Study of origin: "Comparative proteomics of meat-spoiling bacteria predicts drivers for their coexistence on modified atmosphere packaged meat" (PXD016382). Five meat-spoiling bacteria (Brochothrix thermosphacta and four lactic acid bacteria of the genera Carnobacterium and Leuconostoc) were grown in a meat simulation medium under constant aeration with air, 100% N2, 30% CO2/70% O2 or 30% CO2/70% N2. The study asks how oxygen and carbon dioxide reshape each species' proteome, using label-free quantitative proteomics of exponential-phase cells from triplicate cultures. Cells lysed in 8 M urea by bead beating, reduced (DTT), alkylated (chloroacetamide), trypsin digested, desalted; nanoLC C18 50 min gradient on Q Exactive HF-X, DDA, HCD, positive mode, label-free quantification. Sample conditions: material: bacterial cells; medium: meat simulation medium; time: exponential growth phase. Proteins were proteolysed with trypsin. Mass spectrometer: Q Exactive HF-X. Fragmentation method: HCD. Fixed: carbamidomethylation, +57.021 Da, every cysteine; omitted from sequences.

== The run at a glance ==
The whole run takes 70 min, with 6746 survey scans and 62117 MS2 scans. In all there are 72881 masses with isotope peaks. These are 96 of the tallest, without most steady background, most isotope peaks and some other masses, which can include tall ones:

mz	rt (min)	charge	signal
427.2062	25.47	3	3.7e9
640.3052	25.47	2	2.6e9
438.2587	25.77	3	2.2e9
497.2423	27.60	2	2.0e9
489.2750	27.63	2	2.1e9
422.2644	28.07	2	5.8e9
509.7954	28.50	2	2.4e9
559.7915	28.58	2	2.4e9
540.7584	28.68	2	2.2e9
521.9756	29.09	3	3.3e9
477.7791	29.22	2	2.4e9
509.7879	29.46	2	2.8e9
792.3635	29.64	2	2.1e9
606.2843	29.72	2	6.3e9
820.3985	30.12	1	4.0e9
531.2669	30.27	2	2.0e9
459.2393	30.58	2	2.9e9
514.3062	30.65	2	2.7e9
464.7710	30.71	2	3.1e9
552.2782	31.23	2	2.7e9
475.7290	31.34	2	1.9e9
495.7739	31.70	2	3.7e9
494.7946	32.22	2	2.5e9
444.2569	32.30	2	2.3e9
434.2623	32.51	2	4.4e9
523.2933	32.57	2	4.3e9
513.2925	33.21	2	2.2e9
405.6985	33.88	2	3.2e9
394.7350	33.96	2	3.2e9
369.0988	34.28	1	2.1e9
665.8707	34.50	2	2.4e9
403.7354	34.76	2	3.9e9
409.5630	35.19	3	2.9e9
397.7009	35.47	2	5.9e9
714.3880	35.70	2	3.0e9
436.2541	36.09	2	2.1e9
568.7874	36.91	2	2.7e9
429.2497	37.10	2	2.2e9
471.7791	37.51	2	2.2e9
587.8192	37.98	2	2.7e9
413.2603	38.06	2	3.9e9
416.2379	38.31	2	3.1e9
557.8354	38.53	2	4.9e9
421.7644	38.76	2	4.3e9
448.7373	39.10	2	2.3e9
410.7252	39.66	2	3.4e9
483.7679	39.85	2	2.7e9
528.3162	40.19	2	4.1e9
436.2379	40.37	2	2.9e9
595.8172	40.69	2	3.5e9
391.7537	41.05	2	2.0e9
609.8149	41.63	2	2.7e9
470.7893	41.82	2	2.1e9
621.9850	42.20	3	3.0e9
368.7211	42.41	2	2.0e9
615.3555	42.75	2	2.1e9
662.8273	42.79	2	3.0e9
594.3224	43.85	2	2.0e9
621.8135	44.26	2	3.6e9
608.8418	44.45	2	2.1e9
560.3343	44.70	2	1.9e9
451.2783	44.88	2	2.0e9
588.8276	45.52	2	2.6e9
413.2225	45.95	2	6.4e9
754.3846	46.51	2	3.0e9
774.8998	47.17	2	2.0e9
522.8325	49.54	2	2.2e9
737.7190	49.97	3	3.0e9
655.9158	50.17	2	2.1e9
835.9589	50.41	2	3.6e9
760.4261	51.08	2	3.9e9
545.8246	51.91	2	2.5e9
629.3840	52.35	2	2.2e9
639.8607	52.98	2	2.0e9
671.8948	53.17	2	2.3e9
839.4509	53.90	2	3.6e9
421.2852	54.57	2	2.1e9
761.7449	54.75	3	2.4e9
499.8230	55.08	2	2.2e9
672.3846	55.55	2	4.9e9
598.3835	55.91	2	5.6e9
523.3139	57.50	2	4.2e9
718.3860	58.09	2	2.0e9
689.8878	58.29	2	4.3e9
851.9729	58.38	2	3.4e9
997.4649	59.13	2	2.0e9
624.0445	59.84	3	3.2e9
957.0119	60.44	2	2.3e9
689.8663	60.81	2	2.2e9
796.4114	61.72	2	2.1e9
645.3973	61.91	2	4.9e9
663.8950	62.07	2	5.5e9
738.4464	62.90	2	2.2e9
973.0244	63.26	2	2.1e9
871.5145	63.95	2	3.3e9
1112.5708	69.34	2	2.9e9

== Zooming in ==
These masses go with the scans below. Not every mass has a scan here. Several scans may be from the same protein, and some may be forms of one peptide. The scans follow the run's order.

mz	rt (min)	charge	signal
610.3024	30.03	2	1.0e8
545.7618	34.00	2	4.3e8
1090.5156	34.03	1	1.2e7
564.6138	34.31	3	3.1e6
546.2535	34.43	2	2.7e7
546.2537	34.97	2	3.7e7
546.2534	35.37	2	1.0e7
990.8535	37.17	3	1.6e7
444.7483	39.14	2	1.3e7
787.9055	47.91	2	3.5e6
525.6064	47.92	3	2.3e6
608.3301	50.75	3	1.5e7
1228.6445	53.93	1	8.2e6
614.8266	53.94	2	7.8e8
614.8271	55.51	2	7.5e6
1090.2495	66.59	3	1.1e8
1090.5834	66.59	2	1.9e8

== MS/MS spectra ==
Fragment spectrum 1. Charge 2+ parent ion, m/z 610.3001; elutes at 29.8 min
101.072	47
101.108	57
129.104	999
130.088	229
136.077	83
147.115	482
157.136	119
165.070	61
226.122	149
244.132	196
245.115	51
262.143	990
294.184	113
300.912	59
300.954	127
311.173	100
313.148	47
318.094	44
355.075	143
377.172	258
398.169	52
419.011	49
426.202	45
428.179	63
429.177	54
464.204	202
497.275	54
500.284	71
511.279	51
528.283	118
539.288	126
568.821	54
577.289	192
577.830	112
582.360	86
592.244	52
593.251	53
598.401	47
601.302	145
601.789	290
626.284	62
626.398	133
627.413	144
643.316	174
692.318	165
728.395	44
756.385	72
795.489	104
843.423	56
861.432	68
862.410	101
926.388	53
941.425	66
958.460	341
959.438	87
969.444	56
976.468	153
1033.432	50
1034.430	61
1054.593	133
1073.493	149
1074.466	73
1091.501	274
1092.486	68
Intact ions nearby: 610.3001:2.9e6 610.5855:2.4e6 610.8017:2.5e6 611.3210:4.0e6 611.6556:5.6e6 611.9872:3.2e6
Likeliest peptide: KDNGIDLSN[Deamidated]DK, firm
Source protein: Chaperone protein DnaK (dnaK, A0A7Z8G4H6)
Ions assigned:
101.072	47	?
101.108	57	a1
129.104	999	y1-H2O
130.088	229	y1-NH3
136.077	83	?
147.115	482	y1
157.136	119	?
165.070	61	?
226.122	149	b2-H2O
244.132	196	b2
245.115	51	y2-NH3
262.143	990	y2
294.184	113	?
300.912	59	?
300.954	127	?
311.173	100	?
313.148	47	?
318.094	44	int SN[Deamidated]D
355.075	143	?
377.172	258	y3
398.169	52	b4-NH3
419.011	49	?
426.202	45	?
428.179	63	?
429.177	54	?
464.204	202	y4
497.275	54	?
500.284	71	?
511.279	51	?
528.283	118	b5
539.288	126	?
568.821	54	?
577.289	192	y5
577.830	112	?
582.360	86	?
592.244	52	?
593.251	53	?
598.401	47	?
601.302	145	precursor-H2O^2
601.789	290	precursor-NH3^2
626.284	62	b6-NH3
626.398	133	?
627.413	144	?
643.316	174	b6
692.318	165	y6
728.395	44	?
756.385	72	?
795.489	104	?
843.423	56	b8
861.432	68	?
862.410	101	?
926.388	53	?
941.425	66	b9-NH3
958.460	341	b9
959.438	87	y9-NH3
969.444	56	?
976.468	153	y9
1033.432	50	?
1034.430	61	?
1054.593	133	?
1073.493	149	b10
1074.466	73	y10-NH3
1091.501	274	y10
1092.486	68	?

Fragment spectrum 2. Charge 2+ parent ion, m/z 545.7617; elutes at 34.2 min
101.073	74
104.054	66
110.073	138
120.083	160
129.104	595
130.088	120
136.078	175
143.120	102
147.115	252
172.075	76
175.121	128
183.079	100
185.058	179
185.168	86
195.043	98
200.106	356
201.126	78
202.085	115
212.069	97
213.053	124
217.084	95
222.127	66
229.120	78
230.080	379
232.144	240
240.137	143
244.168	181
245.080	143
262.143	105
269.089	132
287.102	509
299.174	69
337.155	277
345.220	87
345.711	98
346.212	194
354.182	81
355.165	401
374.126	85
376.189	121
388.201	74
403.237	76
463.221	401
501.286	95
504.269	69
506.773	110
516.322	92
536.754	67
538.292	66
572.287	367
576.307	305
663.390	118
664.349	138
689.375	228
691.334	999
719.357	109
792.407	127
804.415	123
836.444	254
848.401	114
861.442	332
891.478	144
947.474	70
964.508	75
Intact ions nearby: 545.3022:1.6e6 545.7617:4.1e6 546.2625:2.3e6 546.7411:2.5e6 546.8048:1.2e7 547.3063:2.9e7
Likeliest peptide: DNGIDLSNDK, firm
Source protein: Chaperone protein DnaK (dnaK, A0A7Z8G4H6)
Ions assigned:
101.073	74	?
104.054	66	?
110.073	138	?
120.083	160	?
129.104	595	y1-H2O
130.088	120	y1-NH3
136.078	175	?
143.120	102	?
147.115	252	y1
172.075	76	?
175.121	128	?
183.079	100	?
185.058	179	?
185.168	86	?
195.043	98	?
200.106	356	?
201.126	78	?
202.085	115	a2
212.069	97	b2-H2O
213.053	124	b2-NH3
217.084	95	?
222.127	66	?
229.120	78	?
230.080	379	b2
232.144	240	?
240.137	143	?
244.168	181	?
245.080	143	?
262.143	105	y2
269.089	132	b3-H2O
287.102	509	b3
299.174	69	?
337.155	277	?
345.220	87	?
345.711	98	?
346.212	194	?
354.182	81	?
355.165	401	?
374.126	85	?
376.189	121	y3
388.201	74	?
403.237	76	?
463.221	401	y4
501.286	95	?
504.269	69	?
506.773	110	?
516.322	92	?
536.754	67	precursor-H2O^2
538.292	66	?
572.287	367	?
576.307	305	y5
663.390	118	?
664.349	138	?
689.375	228	?
691.334	999	y6
719.357	109	?
792.407	127	?
804.415	123	y7
836.444	254	?
848.401	114	?
861.442	332	y8
891.478	144	?
947.474	70	?
964.508	75	?

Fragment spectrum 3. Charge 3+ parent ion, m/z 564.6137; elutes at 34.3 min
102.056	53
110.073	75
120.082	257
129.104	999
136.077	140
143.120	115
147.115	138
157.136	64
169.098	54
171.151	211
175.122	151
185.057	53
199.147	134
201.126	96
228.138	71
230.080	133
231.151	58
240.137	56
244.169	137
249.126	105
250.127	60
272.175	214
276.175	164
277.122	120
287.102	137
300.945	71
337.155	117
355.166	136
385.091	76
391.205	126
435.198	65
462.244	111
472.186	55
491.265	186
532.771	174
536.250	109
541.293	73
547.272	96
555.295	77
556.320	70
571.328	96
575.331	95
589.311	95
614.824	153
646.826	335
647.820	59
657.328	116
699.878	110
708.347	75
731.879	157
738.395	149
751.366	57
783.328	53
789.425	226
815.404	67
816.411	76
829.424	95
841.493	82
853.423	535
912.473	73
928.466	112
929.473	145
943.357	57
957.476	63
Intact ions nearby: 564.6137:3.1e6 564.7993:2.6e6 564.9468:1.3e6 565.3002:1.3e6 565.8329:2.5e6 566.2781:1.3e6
Likeliest peptide: DNGIDLSNDKM[Oxidation]AVQR, good
Source protein: Chaperone protein DnaK (dnaK, A0A7Z8G4H6)
Ions assigned:
102.056	53	?
110.073	75	?
120.082	257	?
129.104	999	?
136.077	140	?
143.120	115	?
147.115	138	?
157.136	64	?
169.098	54	?
171.151	211	?
175.122	151	y1
185.057	53	?
199.147	134	?
201.126	96	?
228.138	71	?
230.080	133	b2
231.151	58	?
240.137	56	?
244.169	137	?
249.126	105	?
250.127	60	?
272.175	214	?
276.175	164	?
277.122	120	?
287.102	137	b3
300.945	71	?
337.155	117	?
355.166	136	?
385.091	76	?
391.205	126	?
435.198	65	?
462.244	111	?
472.186	55	?
491.265	186	?
532.771	174	y9^2
536.250	109	?
541.293	73	?
547.272	96	?
555.295	77	?
556.320	70	?
571.328	96	?
575.331	95	?
589.311	95	y10^2
614.824	153	y11-CH4SO^2
646.826	335	y11^2
647.820	59	?
657.328	116	?
699.878	110	y13-CH4SO^2
708.347	75	?
731.879	157	y13^2
738.395	149	?
751.366	57	?
783.328	53	?
789.425	226	?
815.404	67	?
816.411	76	?
829.424	95	?
841.493	82	?
853.423	535	?
912.473	73	?
928.466	112	?
929.473	145	?
943.357	57	?
957.476	63	?

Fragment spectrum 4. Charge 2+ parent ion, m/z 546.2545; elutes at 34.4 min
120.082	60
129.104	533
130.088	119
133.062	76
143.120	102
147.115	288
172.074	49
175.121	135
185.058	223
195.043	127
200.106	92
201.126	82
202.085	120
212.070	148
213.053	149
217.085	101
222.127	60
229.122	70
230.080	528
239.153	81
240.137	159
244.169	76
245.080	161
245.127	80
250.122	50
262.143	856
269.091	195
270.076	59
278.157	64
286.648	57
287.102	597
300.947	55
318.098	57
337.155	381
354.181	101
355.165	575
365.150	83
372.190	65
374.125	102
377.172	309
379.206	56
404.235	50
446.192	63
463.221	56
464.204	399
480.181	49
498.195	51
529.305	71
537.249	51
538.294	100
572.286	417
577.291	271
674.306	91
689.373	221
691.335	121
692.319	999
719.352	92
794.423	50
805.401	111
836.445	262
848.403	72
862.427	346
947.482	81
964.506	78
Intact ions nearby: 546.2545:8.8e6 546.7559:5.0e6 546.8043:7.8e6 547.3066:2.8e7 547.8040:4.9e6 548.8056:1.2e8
Relative to scan 2, the neutral mass is about 0.99 Da heavier. The peaks in common include that scan's b2, b3, y1 and y2. Shifted by that mass: scan 2's y3 to 377.172, y4 to 464.204, y5 to 577.291, y6 to 692.319, y7 to 805.401.
Likeliest peptide: DNGIDLSN[Deamidated]DK, firm
Source protein: Chaperone protein DnaK (dnaK, A0A7Z8G4H6)
Ions assigned:
120.082	60	?
129.104	533	y1-H2O
130.088	119	y1-NH3
133.062	76	?
143.120	102	?
147.115	288	y1
172.074	49	int NG
175.121	135	?
185.058	223	?
195.043	127	?
200.106	92	?
201.126	82	int LS
202.085	120	a2
212.070	148	b2-H2O
213.053	149	b2-NH3
217.085	101	?
222.127	60	?
229.122	70	int ID
230.080	528	b2
239.153	81	?
240.137	159	?
244.169	76	?
245.080	161	?
245.127	80	?
250.122	50	?
262.143	856	y2
269.091	195	b3-H2O
270.076	59	b3-NH3
278.157	64	?
286.648	57	?
287.102	597	b3
300.947	55	?
318.098	57	int SN[Deamidated]D
337.155	381	?
354.181	101	?
355.165	575	?
365.150	83	?
372.190	65	?
374.125	102	?
377.172	309	y3
379.206	56	?
404.235	50	?
446.192	63	y4-H2O
463.221	56	?
464.204	399	y4
480.181	49	?
498.195	51	b5-NH3
529.305	71	?
537.249	51	precursor-H2O^2
538.294	100	?
572.286	417	?
577.291	271	y5
674.306	91	y6-H2O
689.373	221	?
691.335	121	?
692.319	999	y6
719.352	92	?
794.423	50	?
805.401	111	y7
836.445	262	?
848.403	72	?
862.427	346	y8
947.482	81	?
964.506	78	?

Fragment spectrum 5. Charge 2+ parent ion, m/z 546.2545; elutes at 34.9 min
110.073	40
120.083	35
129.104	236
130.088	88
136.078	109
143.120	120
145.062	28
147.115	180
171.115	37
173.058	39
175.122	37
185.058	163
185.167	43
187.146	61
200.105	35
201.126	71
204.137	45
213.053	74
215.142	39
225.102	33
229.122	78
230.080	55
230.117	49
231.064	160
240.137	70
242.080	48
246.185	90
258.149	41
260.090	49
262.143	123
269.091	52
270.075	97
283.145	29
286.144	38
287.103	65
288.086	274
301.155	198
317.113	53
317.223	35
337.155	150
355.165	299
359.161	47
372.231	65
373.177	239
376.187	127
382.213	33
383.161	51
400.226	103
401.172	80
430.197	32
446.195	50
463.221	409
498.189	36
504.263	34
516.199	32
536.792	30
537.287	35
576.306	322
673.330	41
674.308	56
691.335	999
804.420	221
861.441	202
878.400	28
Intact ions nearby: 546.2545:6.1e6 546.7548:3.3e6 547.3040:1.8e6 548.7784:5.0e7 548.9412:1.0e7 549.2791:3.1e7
Compared with scan 2, the neutral mass is about 0.99 Da heavier. Recurring here: scan 2's y1, y2, y3, y4, y5, y6, y7 and y8. Shifted by that mass: that scan's b2 to 231.064, b3 to 288.086.
Likeliest peptide: DN[Deamidated]GIDLSNDK, firm
Source protein: Chaperone protein DnaK (dnaK, A0A7Z8G4H6)
Ions assigned:
110.073	40	?
120.083	35	?
129.104	236	y1-H2O
130.088	88	y1-NH3
136.078	109	?
143.120	120	int GI-CO
145.062	28	int N[Deamidated]G-CO
147.115	180	y1
171.115	37	int GI
173.058	39	int N[Deamidated]G
175.122	37	?
185.058	163	?
185.167	43	?
187.146	61	?
200.105	35	?
201.126	71	int LS
204.137	45	?
213.053	74	b2-H2O
215.142	39	?
225.102	33	?
229.122	78	int ID
230.080	55	int ND
230.117	49	?
231.064	160	b2
240.137	70	?
242.080	48	?
246.185	90	?
258.149	41	?
260.090	49	a3
262.143	123	y2
269.091	52	?
270.075	97	b3-H2O
283.145	29	?
286.144	38	int N[Deamidated]GI
287.103	65	?
288.086	274	b3
301.155	198	?
317.113	53	int SND
317.223	35	?
337.155	150	?
355.165	299	?
359.161	47	y3-NH3
372.231	65	?
373.177	239	a4
376.187	127	y3
382.213	33	?
383.161	51	b4-H2O
400.226	103	?
401.172	80	b4
430.197	32	int DLSN
446.195	50	y4-NH3
463.221	409	y4
498.189	36	b5-H2O
504.263	34	?
516.199	32	b5
536.792	30	?
537.287	35	?
576.306	322	y5
673.330	41	y6-H2O
674.308	56	y6-NH3
691.335	999	y6
804.420	221	y7
861.441	202	y8
878.400	28	?

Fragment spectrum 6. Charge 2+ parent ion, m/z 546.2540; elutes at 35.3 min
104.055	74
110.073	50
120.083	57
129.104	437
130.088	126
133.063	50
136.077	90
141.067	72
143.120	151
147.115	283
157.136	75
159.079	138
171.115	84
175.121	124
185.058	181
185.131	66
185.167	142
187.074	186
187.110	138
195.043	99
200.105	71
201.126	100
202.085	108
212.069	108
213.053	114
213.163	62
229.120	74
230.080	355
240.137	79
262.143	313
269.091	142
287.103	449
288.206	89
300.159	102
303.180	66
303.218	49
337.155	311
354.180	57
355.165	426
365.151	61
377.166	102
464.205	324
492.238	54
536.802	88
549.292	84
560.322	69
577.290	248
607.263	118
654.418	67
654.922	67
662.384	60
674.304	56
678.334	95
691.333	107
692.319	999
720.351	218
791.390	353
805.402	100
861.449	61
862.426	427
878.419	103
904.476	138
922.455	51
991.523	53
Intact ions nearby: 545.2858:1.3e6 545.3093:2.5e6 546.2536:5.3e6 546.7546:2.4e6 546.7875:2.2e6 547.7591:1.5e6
The same precursor as scan 4. The peaks in common include that scan's b3, y1, y2, y4, y5, y6, y7 and y8.
Likeliest peptide: DNGIDLSN[Deamidated]DK, firm
Source protein: Chaperone protein DnaK (dnaK, A0A7Z8G4H6)
Ions assigned:
104.055	74	?
110.073	50	?
120.083	57	?
129.104	437	y1-H2O
130.088	126	y1-NH3
133.063	50	?
136.077	90	?
141.067	72	?
143.120	151	int GI-CO
147.115	283	y1
157.136	75	?
159.079	138	?
171.115	84	int GI
175.121	124	?
185.058	181	?
185.131	66	?
185.167	142	?
187.074	186	?
187.110	138	?
195.043	99	?
200.105	71	?
201.126	100	int LS
202.085	108	a2
212.069	108	b2-H2O
213.053	114	b2-NH3
213.163	62	?
229.120	74	int ID
230.080	355	b2
240.137	79	?
262.143	313	y2
269.091	142	b3-H2O
287.103	449	b3
288.206	89	?
300.159	102	?
303.180	66	?
303.218	49	?
337.155	311	?
354.180	57	?
355.165	426	?
365.151	61	?
377.166	102	?
464.205	324	y4
492.238	54	?
536.802	88	?
549.292	84	?
560.322	69	?
577.290	248	y5
607.263	118	?
654.418	67	?
654.922	67	?
662.384	60	?
674.304	56	y6-H2O
678.334	95	?
691.333	107	?
692.319	999	y6
720.351	218	?
791.390	353	?
805.402	100	y7
861.449	61	?
862.426	427	y8
878.419	103	?
904.476	138	?
922.455	51	?
991.523	53	?

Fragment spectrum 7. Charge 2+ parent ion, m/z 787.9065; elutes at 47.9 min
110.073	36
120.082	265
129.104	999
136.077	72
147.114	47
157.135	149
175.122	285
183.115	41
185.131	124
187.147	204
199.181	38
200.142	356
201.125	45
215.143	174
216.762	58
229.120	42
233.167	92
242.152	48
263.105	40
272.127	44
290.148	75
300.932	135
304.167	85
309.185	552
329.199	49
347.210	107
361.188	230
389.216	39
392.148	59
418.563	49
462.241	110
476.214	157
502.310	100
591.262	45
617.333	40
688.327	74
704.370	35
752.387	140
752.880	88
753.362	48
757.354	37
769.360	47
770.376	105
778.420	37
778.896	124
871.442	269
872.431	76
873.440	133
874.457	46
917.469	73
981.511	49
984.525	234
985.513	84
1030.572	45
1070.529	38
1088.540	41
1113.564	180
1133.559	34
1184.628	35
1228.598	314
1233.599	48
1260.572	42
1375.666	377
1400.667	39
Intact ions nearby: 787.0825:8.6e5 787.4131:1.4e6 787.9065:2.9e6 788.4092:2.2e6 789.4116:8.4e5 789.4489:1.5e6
Likeliest peptide: AKFDELTH[Oxidation]DLVDR, good
Source protein: Chaperone protein DnaK (dnaK, A0A7Z8G4H6)
Ions assigned:
110.073	36	Imm-H
120.082	265	Imm-F
129.104	999	?
136.077	72	?
147.114	47	?
157.135	149	?
175.122	285	y1
183.115	41	b2-NH3
185.131	124	?
187.147	204	int LT-CO
199.181	38	?
200.142	356	b2
201.125	45	int DL-CO
215.143	174	int LT
216.762	58	?
229.120	42	int DL
233.167	92	?
242.152	48	?
263.105	40	int FD
272.127	44	?
290.148	75	y2
300.932	135	?
304.167	85	?
309.185	552	?
329.199	49	b3-H2O
347.210	107	b3
361.188	230	?
389.216	39	y3
392.148	59	int FDE
418.563	49	?
462.241	110	b4
476.214	157	?
502.310	100	y4
591.262	45	?
617.333	40	y5
688.327	74	y11^2
704.370	35	b6
752.387	140	y12^2
752.880	88	?
753.362	48	y6-NH3
757.354	37	?
769.360	47	?
770.376	105	y6
778.420	37	?
778.896	124	precursor-H2O^2
871.442	269	y7
872.431	76	?
873.440	133	?
874.457	46	?
917.469	73	?
981.511	49	?
984.525	234	y8
985.513	84	?
1030.572	45	?
1070.529	38	?
1088.540	41	?
1113.564	180	y9
1133.559	34	?
1184.628	35	?
1228.598	314	y10
1233.599	48	?
1260.572	42	?
1375.666	377	y11
1400.667	39	b12

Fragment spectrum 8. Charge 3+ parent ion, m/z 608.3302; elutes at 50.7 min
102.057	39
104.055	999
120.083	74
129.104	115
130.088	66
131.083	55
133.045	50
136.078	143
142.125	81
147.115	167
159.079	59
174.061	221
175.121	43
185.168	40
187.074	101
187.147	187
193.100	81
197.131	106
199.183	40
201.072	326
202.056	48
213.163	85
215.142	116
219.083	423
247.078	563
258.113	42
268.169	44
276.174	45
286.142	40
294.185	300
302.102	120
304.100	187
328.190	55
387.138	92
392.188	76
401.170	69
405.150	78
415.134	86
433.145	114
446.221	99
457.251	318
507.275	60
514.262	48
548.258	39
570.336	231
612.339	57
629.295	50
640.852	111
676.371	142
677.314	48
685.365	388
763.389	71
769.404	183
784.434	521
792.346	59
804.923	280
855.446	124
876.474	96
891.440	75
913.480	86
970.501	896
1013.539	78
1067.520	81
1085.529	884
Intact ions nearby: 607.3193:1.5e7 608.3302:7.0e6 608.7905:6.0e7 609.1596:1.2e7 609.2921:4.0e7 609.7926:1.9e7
Likeliest peptide: ITAGEAGPLHLEMNLTR, firm
Source protein: Chaperone protein DnaK (dnaK, A0A7Z8G4H6)
Ions assigned:
102.057	39	Imm-E
104.055	999	Imm-M
120.083	74	?
129.104	115	?
130.088	66	?
131.083	55	?
133.045	50	?
136.078	143	?
142.125	81	?
147.115	167	?
159.079	59	?
174.061	221	?
175.121	43	y1
185.168	40	?
187.074	101	?
187.147	187	a2
193.100	81	?
197.131	106	b2-H2O
199.183	40	?
201.072	326	?
202.056	48	?
213.163	85	?
215.142	116	b2
219.083	423	?
247.078	563	?
258.113	42	int AGE
268.169	44	b3-H2O
276.174	45	y2
286.142	40	?
294.185	300	?
302.102	120	?
304.100	187	?
328.190	55	?
387.138	92	?
392.188	76	?
401.170	69	?
405.150	78	?
415.134	86	?
433.145	114	?
446.221	99	?
457.251	318	?
507.275	60	y8^2
514.262	48	?
548.258	39	?
570.336	231	?
612.339	57	y10^2
629.295	50	?
640.852	111	y11^2
676.371	142	y12^2
677.314	48	?
685.365	388	?
763.389	71	y6
769.404	183	y14^2
784.434	521	?
792.346	59	?
804.923	280	y15^2
855.446	124	y16^2
876.474	96	y7
891.440	75	?
913.480	86	?
970.501	896	?
1013.539	78	y8
1067.520	81	?
1085.529	884	?

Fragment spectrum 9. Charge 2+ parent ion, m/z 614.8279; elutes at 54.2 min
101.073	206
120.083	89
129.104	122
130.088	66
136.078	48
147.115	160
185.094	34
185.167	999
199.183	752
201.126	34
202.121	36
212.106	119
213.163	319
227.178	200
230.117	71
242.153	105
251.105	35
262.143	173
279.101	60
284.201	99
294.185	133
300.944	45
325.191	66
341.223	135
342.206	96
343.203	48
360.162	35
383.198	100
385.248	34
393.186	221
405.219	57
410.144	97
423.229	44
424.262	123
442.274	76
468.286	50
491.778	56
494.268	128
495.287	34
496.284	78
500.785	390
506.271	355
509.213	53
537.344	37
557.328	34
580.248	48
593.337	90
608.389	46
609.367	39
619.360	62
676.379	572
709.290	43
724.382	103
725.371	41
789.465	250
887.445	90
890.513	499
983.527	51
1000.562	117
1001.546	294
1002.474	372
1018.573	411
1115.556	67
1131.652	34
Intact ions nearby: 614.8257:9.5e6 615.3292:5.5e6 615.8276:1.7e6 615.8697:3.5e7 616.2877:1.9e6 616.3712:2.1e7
Likeliest peptide: IIDYMVAEFK, firm
Source protein: Chaperone protein DnaK (dnaK, A0A7Z8G4H6)
Ions assigned:
101.073	206	?
120.083	89	Imm-F
129.104	122	y1-H2O
130.088	66	y1-NH3
136.078	48	Imm-Y
147.115	160	y1
185.094	34	?
185.167	999	?
199.183	752	a2
201.126	34	?
202.121	36	?
212.106	119	?
213.163	319	?
227.178	200	b2
230.117	71	?
242.153	105	?
251.105	35	?
262.143	173	?
279.101	60	?
284.201	99	?
294.185	133	y2
300.944	45	?
325.191	66	?
341.223	135	?
342.206	96	b3
343.203	48	?
360.162	35	?
383.198	100	?
385.248	34	?
393.186	221	?
405.219	57	y3-H2O
410.144	97	int DYM
423.229	44	y3
424.262	123	?
442.274	76	?
468.286	50	?
491.778	56	?
494.268	128	y4
495.287	34	?
496.284	78	?
500.785	390	?
506.271	355	?
509.213	53	int DYMV
537.344	37	?
557.328	34	?
580.248	48	?
593.337	90	y5
608.389	46	?
609.367	39	?
619.360	62	?
676.379	572	?
709.290	43	?
724.382	103	y6
725.371	41	?
789.465	250	?
887.445	90	y7
890.513	499	?
983.527	51	?
1000.562	117	?
1001.546	294	?
1002.474	372	y8
1018.573	411	?
1115.556	67	y9
1131.652	34	?

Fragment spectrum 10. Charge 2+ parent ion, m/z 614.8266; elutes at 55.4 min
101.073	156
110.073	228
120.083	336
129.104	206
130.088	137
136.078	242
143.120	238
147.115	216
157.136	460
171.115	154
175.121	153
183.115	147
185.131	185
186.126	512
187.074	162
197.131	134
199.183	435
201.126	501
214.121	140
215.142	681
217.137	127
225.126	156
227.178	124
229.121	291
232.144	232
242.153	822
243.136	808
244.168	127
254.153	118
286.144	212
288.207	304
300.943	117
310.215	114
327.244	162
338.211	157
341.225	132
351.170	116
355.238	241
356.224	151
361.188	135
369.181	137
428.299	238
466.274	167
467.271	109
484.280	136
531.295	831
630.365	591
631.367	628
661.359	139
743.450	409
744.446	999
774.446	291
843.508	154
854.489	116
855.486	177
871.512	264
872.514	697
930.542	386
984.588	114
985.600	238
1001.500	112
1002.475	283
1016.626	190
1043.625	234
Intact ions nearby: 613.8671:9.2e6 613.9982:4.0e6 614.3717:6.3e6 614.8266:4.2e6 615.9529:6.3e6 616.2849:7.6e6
Same precursor as scan 9. The peaks in common include that scan's b2, y1 and y8.
Likeliest peptide: IIDYMVAEFK, tentative
Source protein: Chaperone protein DnaK (dnaK, A0A7Z8G4H6), if the peptide is right
Ions assigned:
101.073	156	?
110.073	228	?
120.083	336	Imm-F
129.104	206	?
130.088	137	y1-NH3
136.078	242	Imm-Y
143.120	238	?
147.115	216	y1
157.136	460	?
171.115	154	?
175.121	153	?
183.115	147	?
185.131	185	?
186.126	512	?
187.074	162	?
197.131	134	?
199.183	435	a2
201.126	501	?
214.121	140	?
215.142	681	?
217.137	127	?
225.126	156	?
227.178	124	b2
229.121	291	?
232.144	232	?
242.153	822	?
243.136	808	?
244.168	127	?
254.153	118	?
286.144	212	?
288.207	304	?
300.943	117	?
310.215	114	?
327.244	162	?
338.211	157	?
341.225	132	?
351.170	116	?
355.238	241	?
356.224	151	?
361.188	135	?
369.181	137	?
428.299	238	?
466.274	167	?
467.271	109	?
484.280	136	?
531.295	831	?
630.365	591	?
631.367	628	?
661.359	139	?
743.450	409	?
744.446	999	?
774.446	291	?
843.508	154	?
854.489	116	?
855.486	177	?
871.512	264	?
872.514	697	?
930.542	386	?
984.588	114	?
985.600	238	?
1001.500	112	?
1002.475	283	y8
1016.626	190	?
1043.625	234	?

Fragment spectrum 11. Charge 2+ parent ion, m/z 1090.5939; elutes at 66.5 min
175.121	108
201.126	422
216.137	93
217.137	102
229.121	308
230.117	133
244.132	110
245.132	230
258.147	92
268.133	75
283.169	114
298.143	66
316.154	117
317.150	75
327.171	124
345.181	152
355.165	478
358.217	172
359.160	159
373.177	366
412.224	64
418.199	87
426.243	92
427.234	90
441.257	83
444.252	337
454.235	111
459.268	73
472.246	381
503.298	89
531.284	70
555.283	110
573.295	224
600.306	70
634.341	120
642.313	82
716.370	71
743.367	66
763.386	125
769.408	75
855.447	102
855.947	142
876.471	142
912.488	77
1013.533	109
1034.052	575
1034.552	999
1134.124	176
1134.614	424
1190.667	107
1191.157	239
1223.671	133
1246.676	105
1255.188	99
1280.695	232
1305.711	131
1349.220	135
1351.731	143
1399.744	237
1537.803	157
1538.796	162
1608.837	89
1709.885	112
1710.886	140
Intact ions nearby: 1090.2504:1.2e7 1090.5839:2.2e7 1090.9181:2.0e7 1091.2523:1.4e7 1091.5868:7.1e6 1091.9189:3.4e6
Compared with scan 8, this peptide measures about 357.20 Da heavier. The peaks in common include scan 8's y1, y6, y7, y8, y14^2 and y16^2.
Likeliest peptide: LPFITAGEAGPLHLEMNLTR, firm
Source protein: Chaperone protein DnaK (dnaK, A0A7Z8G4H6)
Ions assigned:
175.121	108	y1
201.126	422	?
216.137	93	?
217.137	102	?
229.121	308	?
230.117	133	int TAG
244.132	110	?
245.132	230	?
258.147	92	?
268.133	75	?
283.169	114	?
298.143	66	?
316.154	117	?
317.150	75	?
327.171	124	?
345.181	152	?
355.165	478	int EAGP
358.217	172	b3
359.160	159	int TAGE
373.177	366	?
412.224	64	?
418.199	87	?
426.243	92	?
427.234	90	?
441.257	83	?
444.252	337	?
454.235	111	?
459.268	73	int PFIT
472.246	381	?
503.298	89	y4
531.284	70	?
555.283	110	?
573.295	224	?
600.306	70	?
634.341	120	y5
642.313	82	?
716.370	71	?
743.367	66	?
763.386	125	y6
769.408	75	y14^2
855.447	102	y16^2
855.947	142	y16^2 M+1
876.471	142	y7
912.488	77	?
1013.533	109	y8
1034.052	575	y19^2
1034.552	999	y19^2 M+1
1134.124	176	?
1134.614	424	?
1190.667	107	?
1191.157	239	?
1223.671	133	y10
1246.676	105	?
1255.188	99	?
1280.695	232	y11
1305.711	131	?
1349.220	135	?
1351.731	143	y12
1399.744	237	?
1537.803	157	y14
1538.796	162	y14 M+1
1608.837	89	y15
1709.885	112	y16
1710.886	140	y16 M+1

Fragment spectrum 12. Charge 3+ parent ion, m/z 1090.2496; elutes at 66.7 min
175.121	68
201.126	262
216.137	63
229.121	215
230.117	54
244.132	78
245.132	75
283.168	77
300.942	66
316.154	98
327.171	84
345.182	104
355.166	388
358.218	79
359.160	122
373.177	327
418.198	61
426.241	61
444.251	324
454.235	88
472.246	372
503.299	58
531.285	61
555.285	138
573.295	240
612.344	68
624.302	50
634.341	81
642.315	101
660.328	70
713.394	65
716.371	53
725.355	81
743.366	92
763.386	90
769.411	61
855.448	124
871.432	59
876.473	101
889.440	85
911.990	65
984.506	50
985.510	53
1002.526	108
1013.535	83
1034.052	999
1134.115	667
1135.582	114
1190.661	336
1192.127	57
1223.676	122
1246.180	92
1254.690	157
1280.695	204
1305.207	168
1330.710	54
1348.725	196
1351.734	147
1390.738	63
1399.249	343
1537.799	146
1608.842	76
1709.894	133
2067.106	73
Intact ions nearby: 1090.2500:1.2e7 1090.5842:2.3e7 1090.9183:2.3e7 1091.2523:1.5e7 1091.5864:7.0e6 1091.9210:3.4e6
Compared with scan 11, the neutral mass is about 1088.55 Da heavier. Shared peaks include scan 11's y11, y12, y14, y14^2, y15, y16, y16^2 and y19^2.
Likeliest peptide: DLSGVTSTQISLPFITAGEAGPLHLEMNLTR, firm
Source protein: Chaperone protein DnaK (dnaK, A0A7Z8G4H6)
Ions assigned:
175.121	68	y1
201.126	262	a2
216.137	63	?
229.121	215	b2
230.117	54	int TQ
244.132	78	int SGV
245.132	75	int PF
283.168	77	?
300.942	66	?
316.154	98	b3
327.171	84	?
345.182	104	a4
355.166	388	b4-H2O
358.218	79	int LPF
359.160	122	int TAGE
373.177	327	b4
418.198	61	int TSTQ
426.241	61	?
444.251	324	a5
454.235	88	b5-H2O
472.246	372	b5
503.299	58	y4
531.285	61	?
555.285	138	b6-H2O
573.295	240	b6
612.344	68	y10^2
624.302	50	?
634.341	81	y5
642.315	101	b7-H2O
660.328	70	b7
713.394	65	?
716.371	53	?
725.355	81	?
743.366	92	b8-H2O
763.386	90	y6
769.411	61	y14^2
855.448	124	y16^2
871.432	59	b9-H2O
876.473	101	y7
889.440	85	b9
911.990	65	y17^2
984.506	50	b10-H2O
985.510	53	b10-H2O M+1
1002.526	108	b10
1013.535	83	y8
1034.052	999	y19^2
1134.115	667	y21^2
1135.582	114	?
1190.661	336	y22^2
1192.127	57	?
1223.676	122	y10
1246.180	92	y23-NH3^2
1254.690	157	y23^2
1280.695	204	y11
1305.207	168	y24^2
1330.710	54	?
1348.725	196	y25^2
1351.734	147	y12
1390.738	63	y26-NH3^2
1399.249	343	y26^2
1537.799	146	y14
1608.842	76	y15
1709.894	133	y16
2067.106	73	y19

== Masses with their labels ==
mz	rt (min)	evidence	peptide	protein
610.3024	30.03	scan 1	KDNGIDLSN[Deamidated]DK	dnaK
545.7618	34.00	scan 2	DNGIDLSNDK	dnaK
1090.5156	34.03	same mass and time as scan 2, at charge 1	DNGIDLSNDK	dnaK
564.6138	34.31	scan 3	DNGIDLSNDKM[Oxidation]AVQR	dnaK
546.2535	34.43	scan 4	DNGIDLSN[Deamidated]DK	dnaK
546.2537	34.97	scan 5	DN[Deamidated]GIDLSNDK	dnaK
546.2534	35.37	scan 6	DNGIDLSN[Deamidated]DK	dnaK
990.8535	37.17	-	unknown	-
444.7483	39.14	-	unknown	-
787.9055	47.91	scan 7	AKFDELTH[Oxidation]DLVDR	dnaK
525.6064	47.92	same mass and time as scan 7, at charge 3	AKFDELTH[Oxidation]DLVDR	dnaK
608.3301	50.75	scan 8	ITAGEAGPLHLEMNLTR	dnaK
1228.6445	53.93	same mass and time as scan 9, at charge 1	IIDYMVAEFK	dnaK
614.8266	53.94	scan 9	IIDYMVAEFK	dnaK
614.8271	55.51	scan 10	IIDYMVAEFK (uncertain)	dnaK, if the peptide is right
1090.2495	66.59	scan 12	DLSGVTSTQISLPFITAGEAGPLHLEMNLTR	dnaK
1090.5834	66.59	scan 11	LPFITAGEAGPLHLEMNLTR	dnaK

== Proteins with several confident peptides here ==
- Scans 1, 2, 3, 4, 5, 6, 7, 8, 9, 11 and 12: 8 peptides of Chaperone protein DnaK (dnaK, A0A7Z8G4H6). These scans cover residues 207-232 and 243-286 of its 608 residues. Scan 10 may belong here too.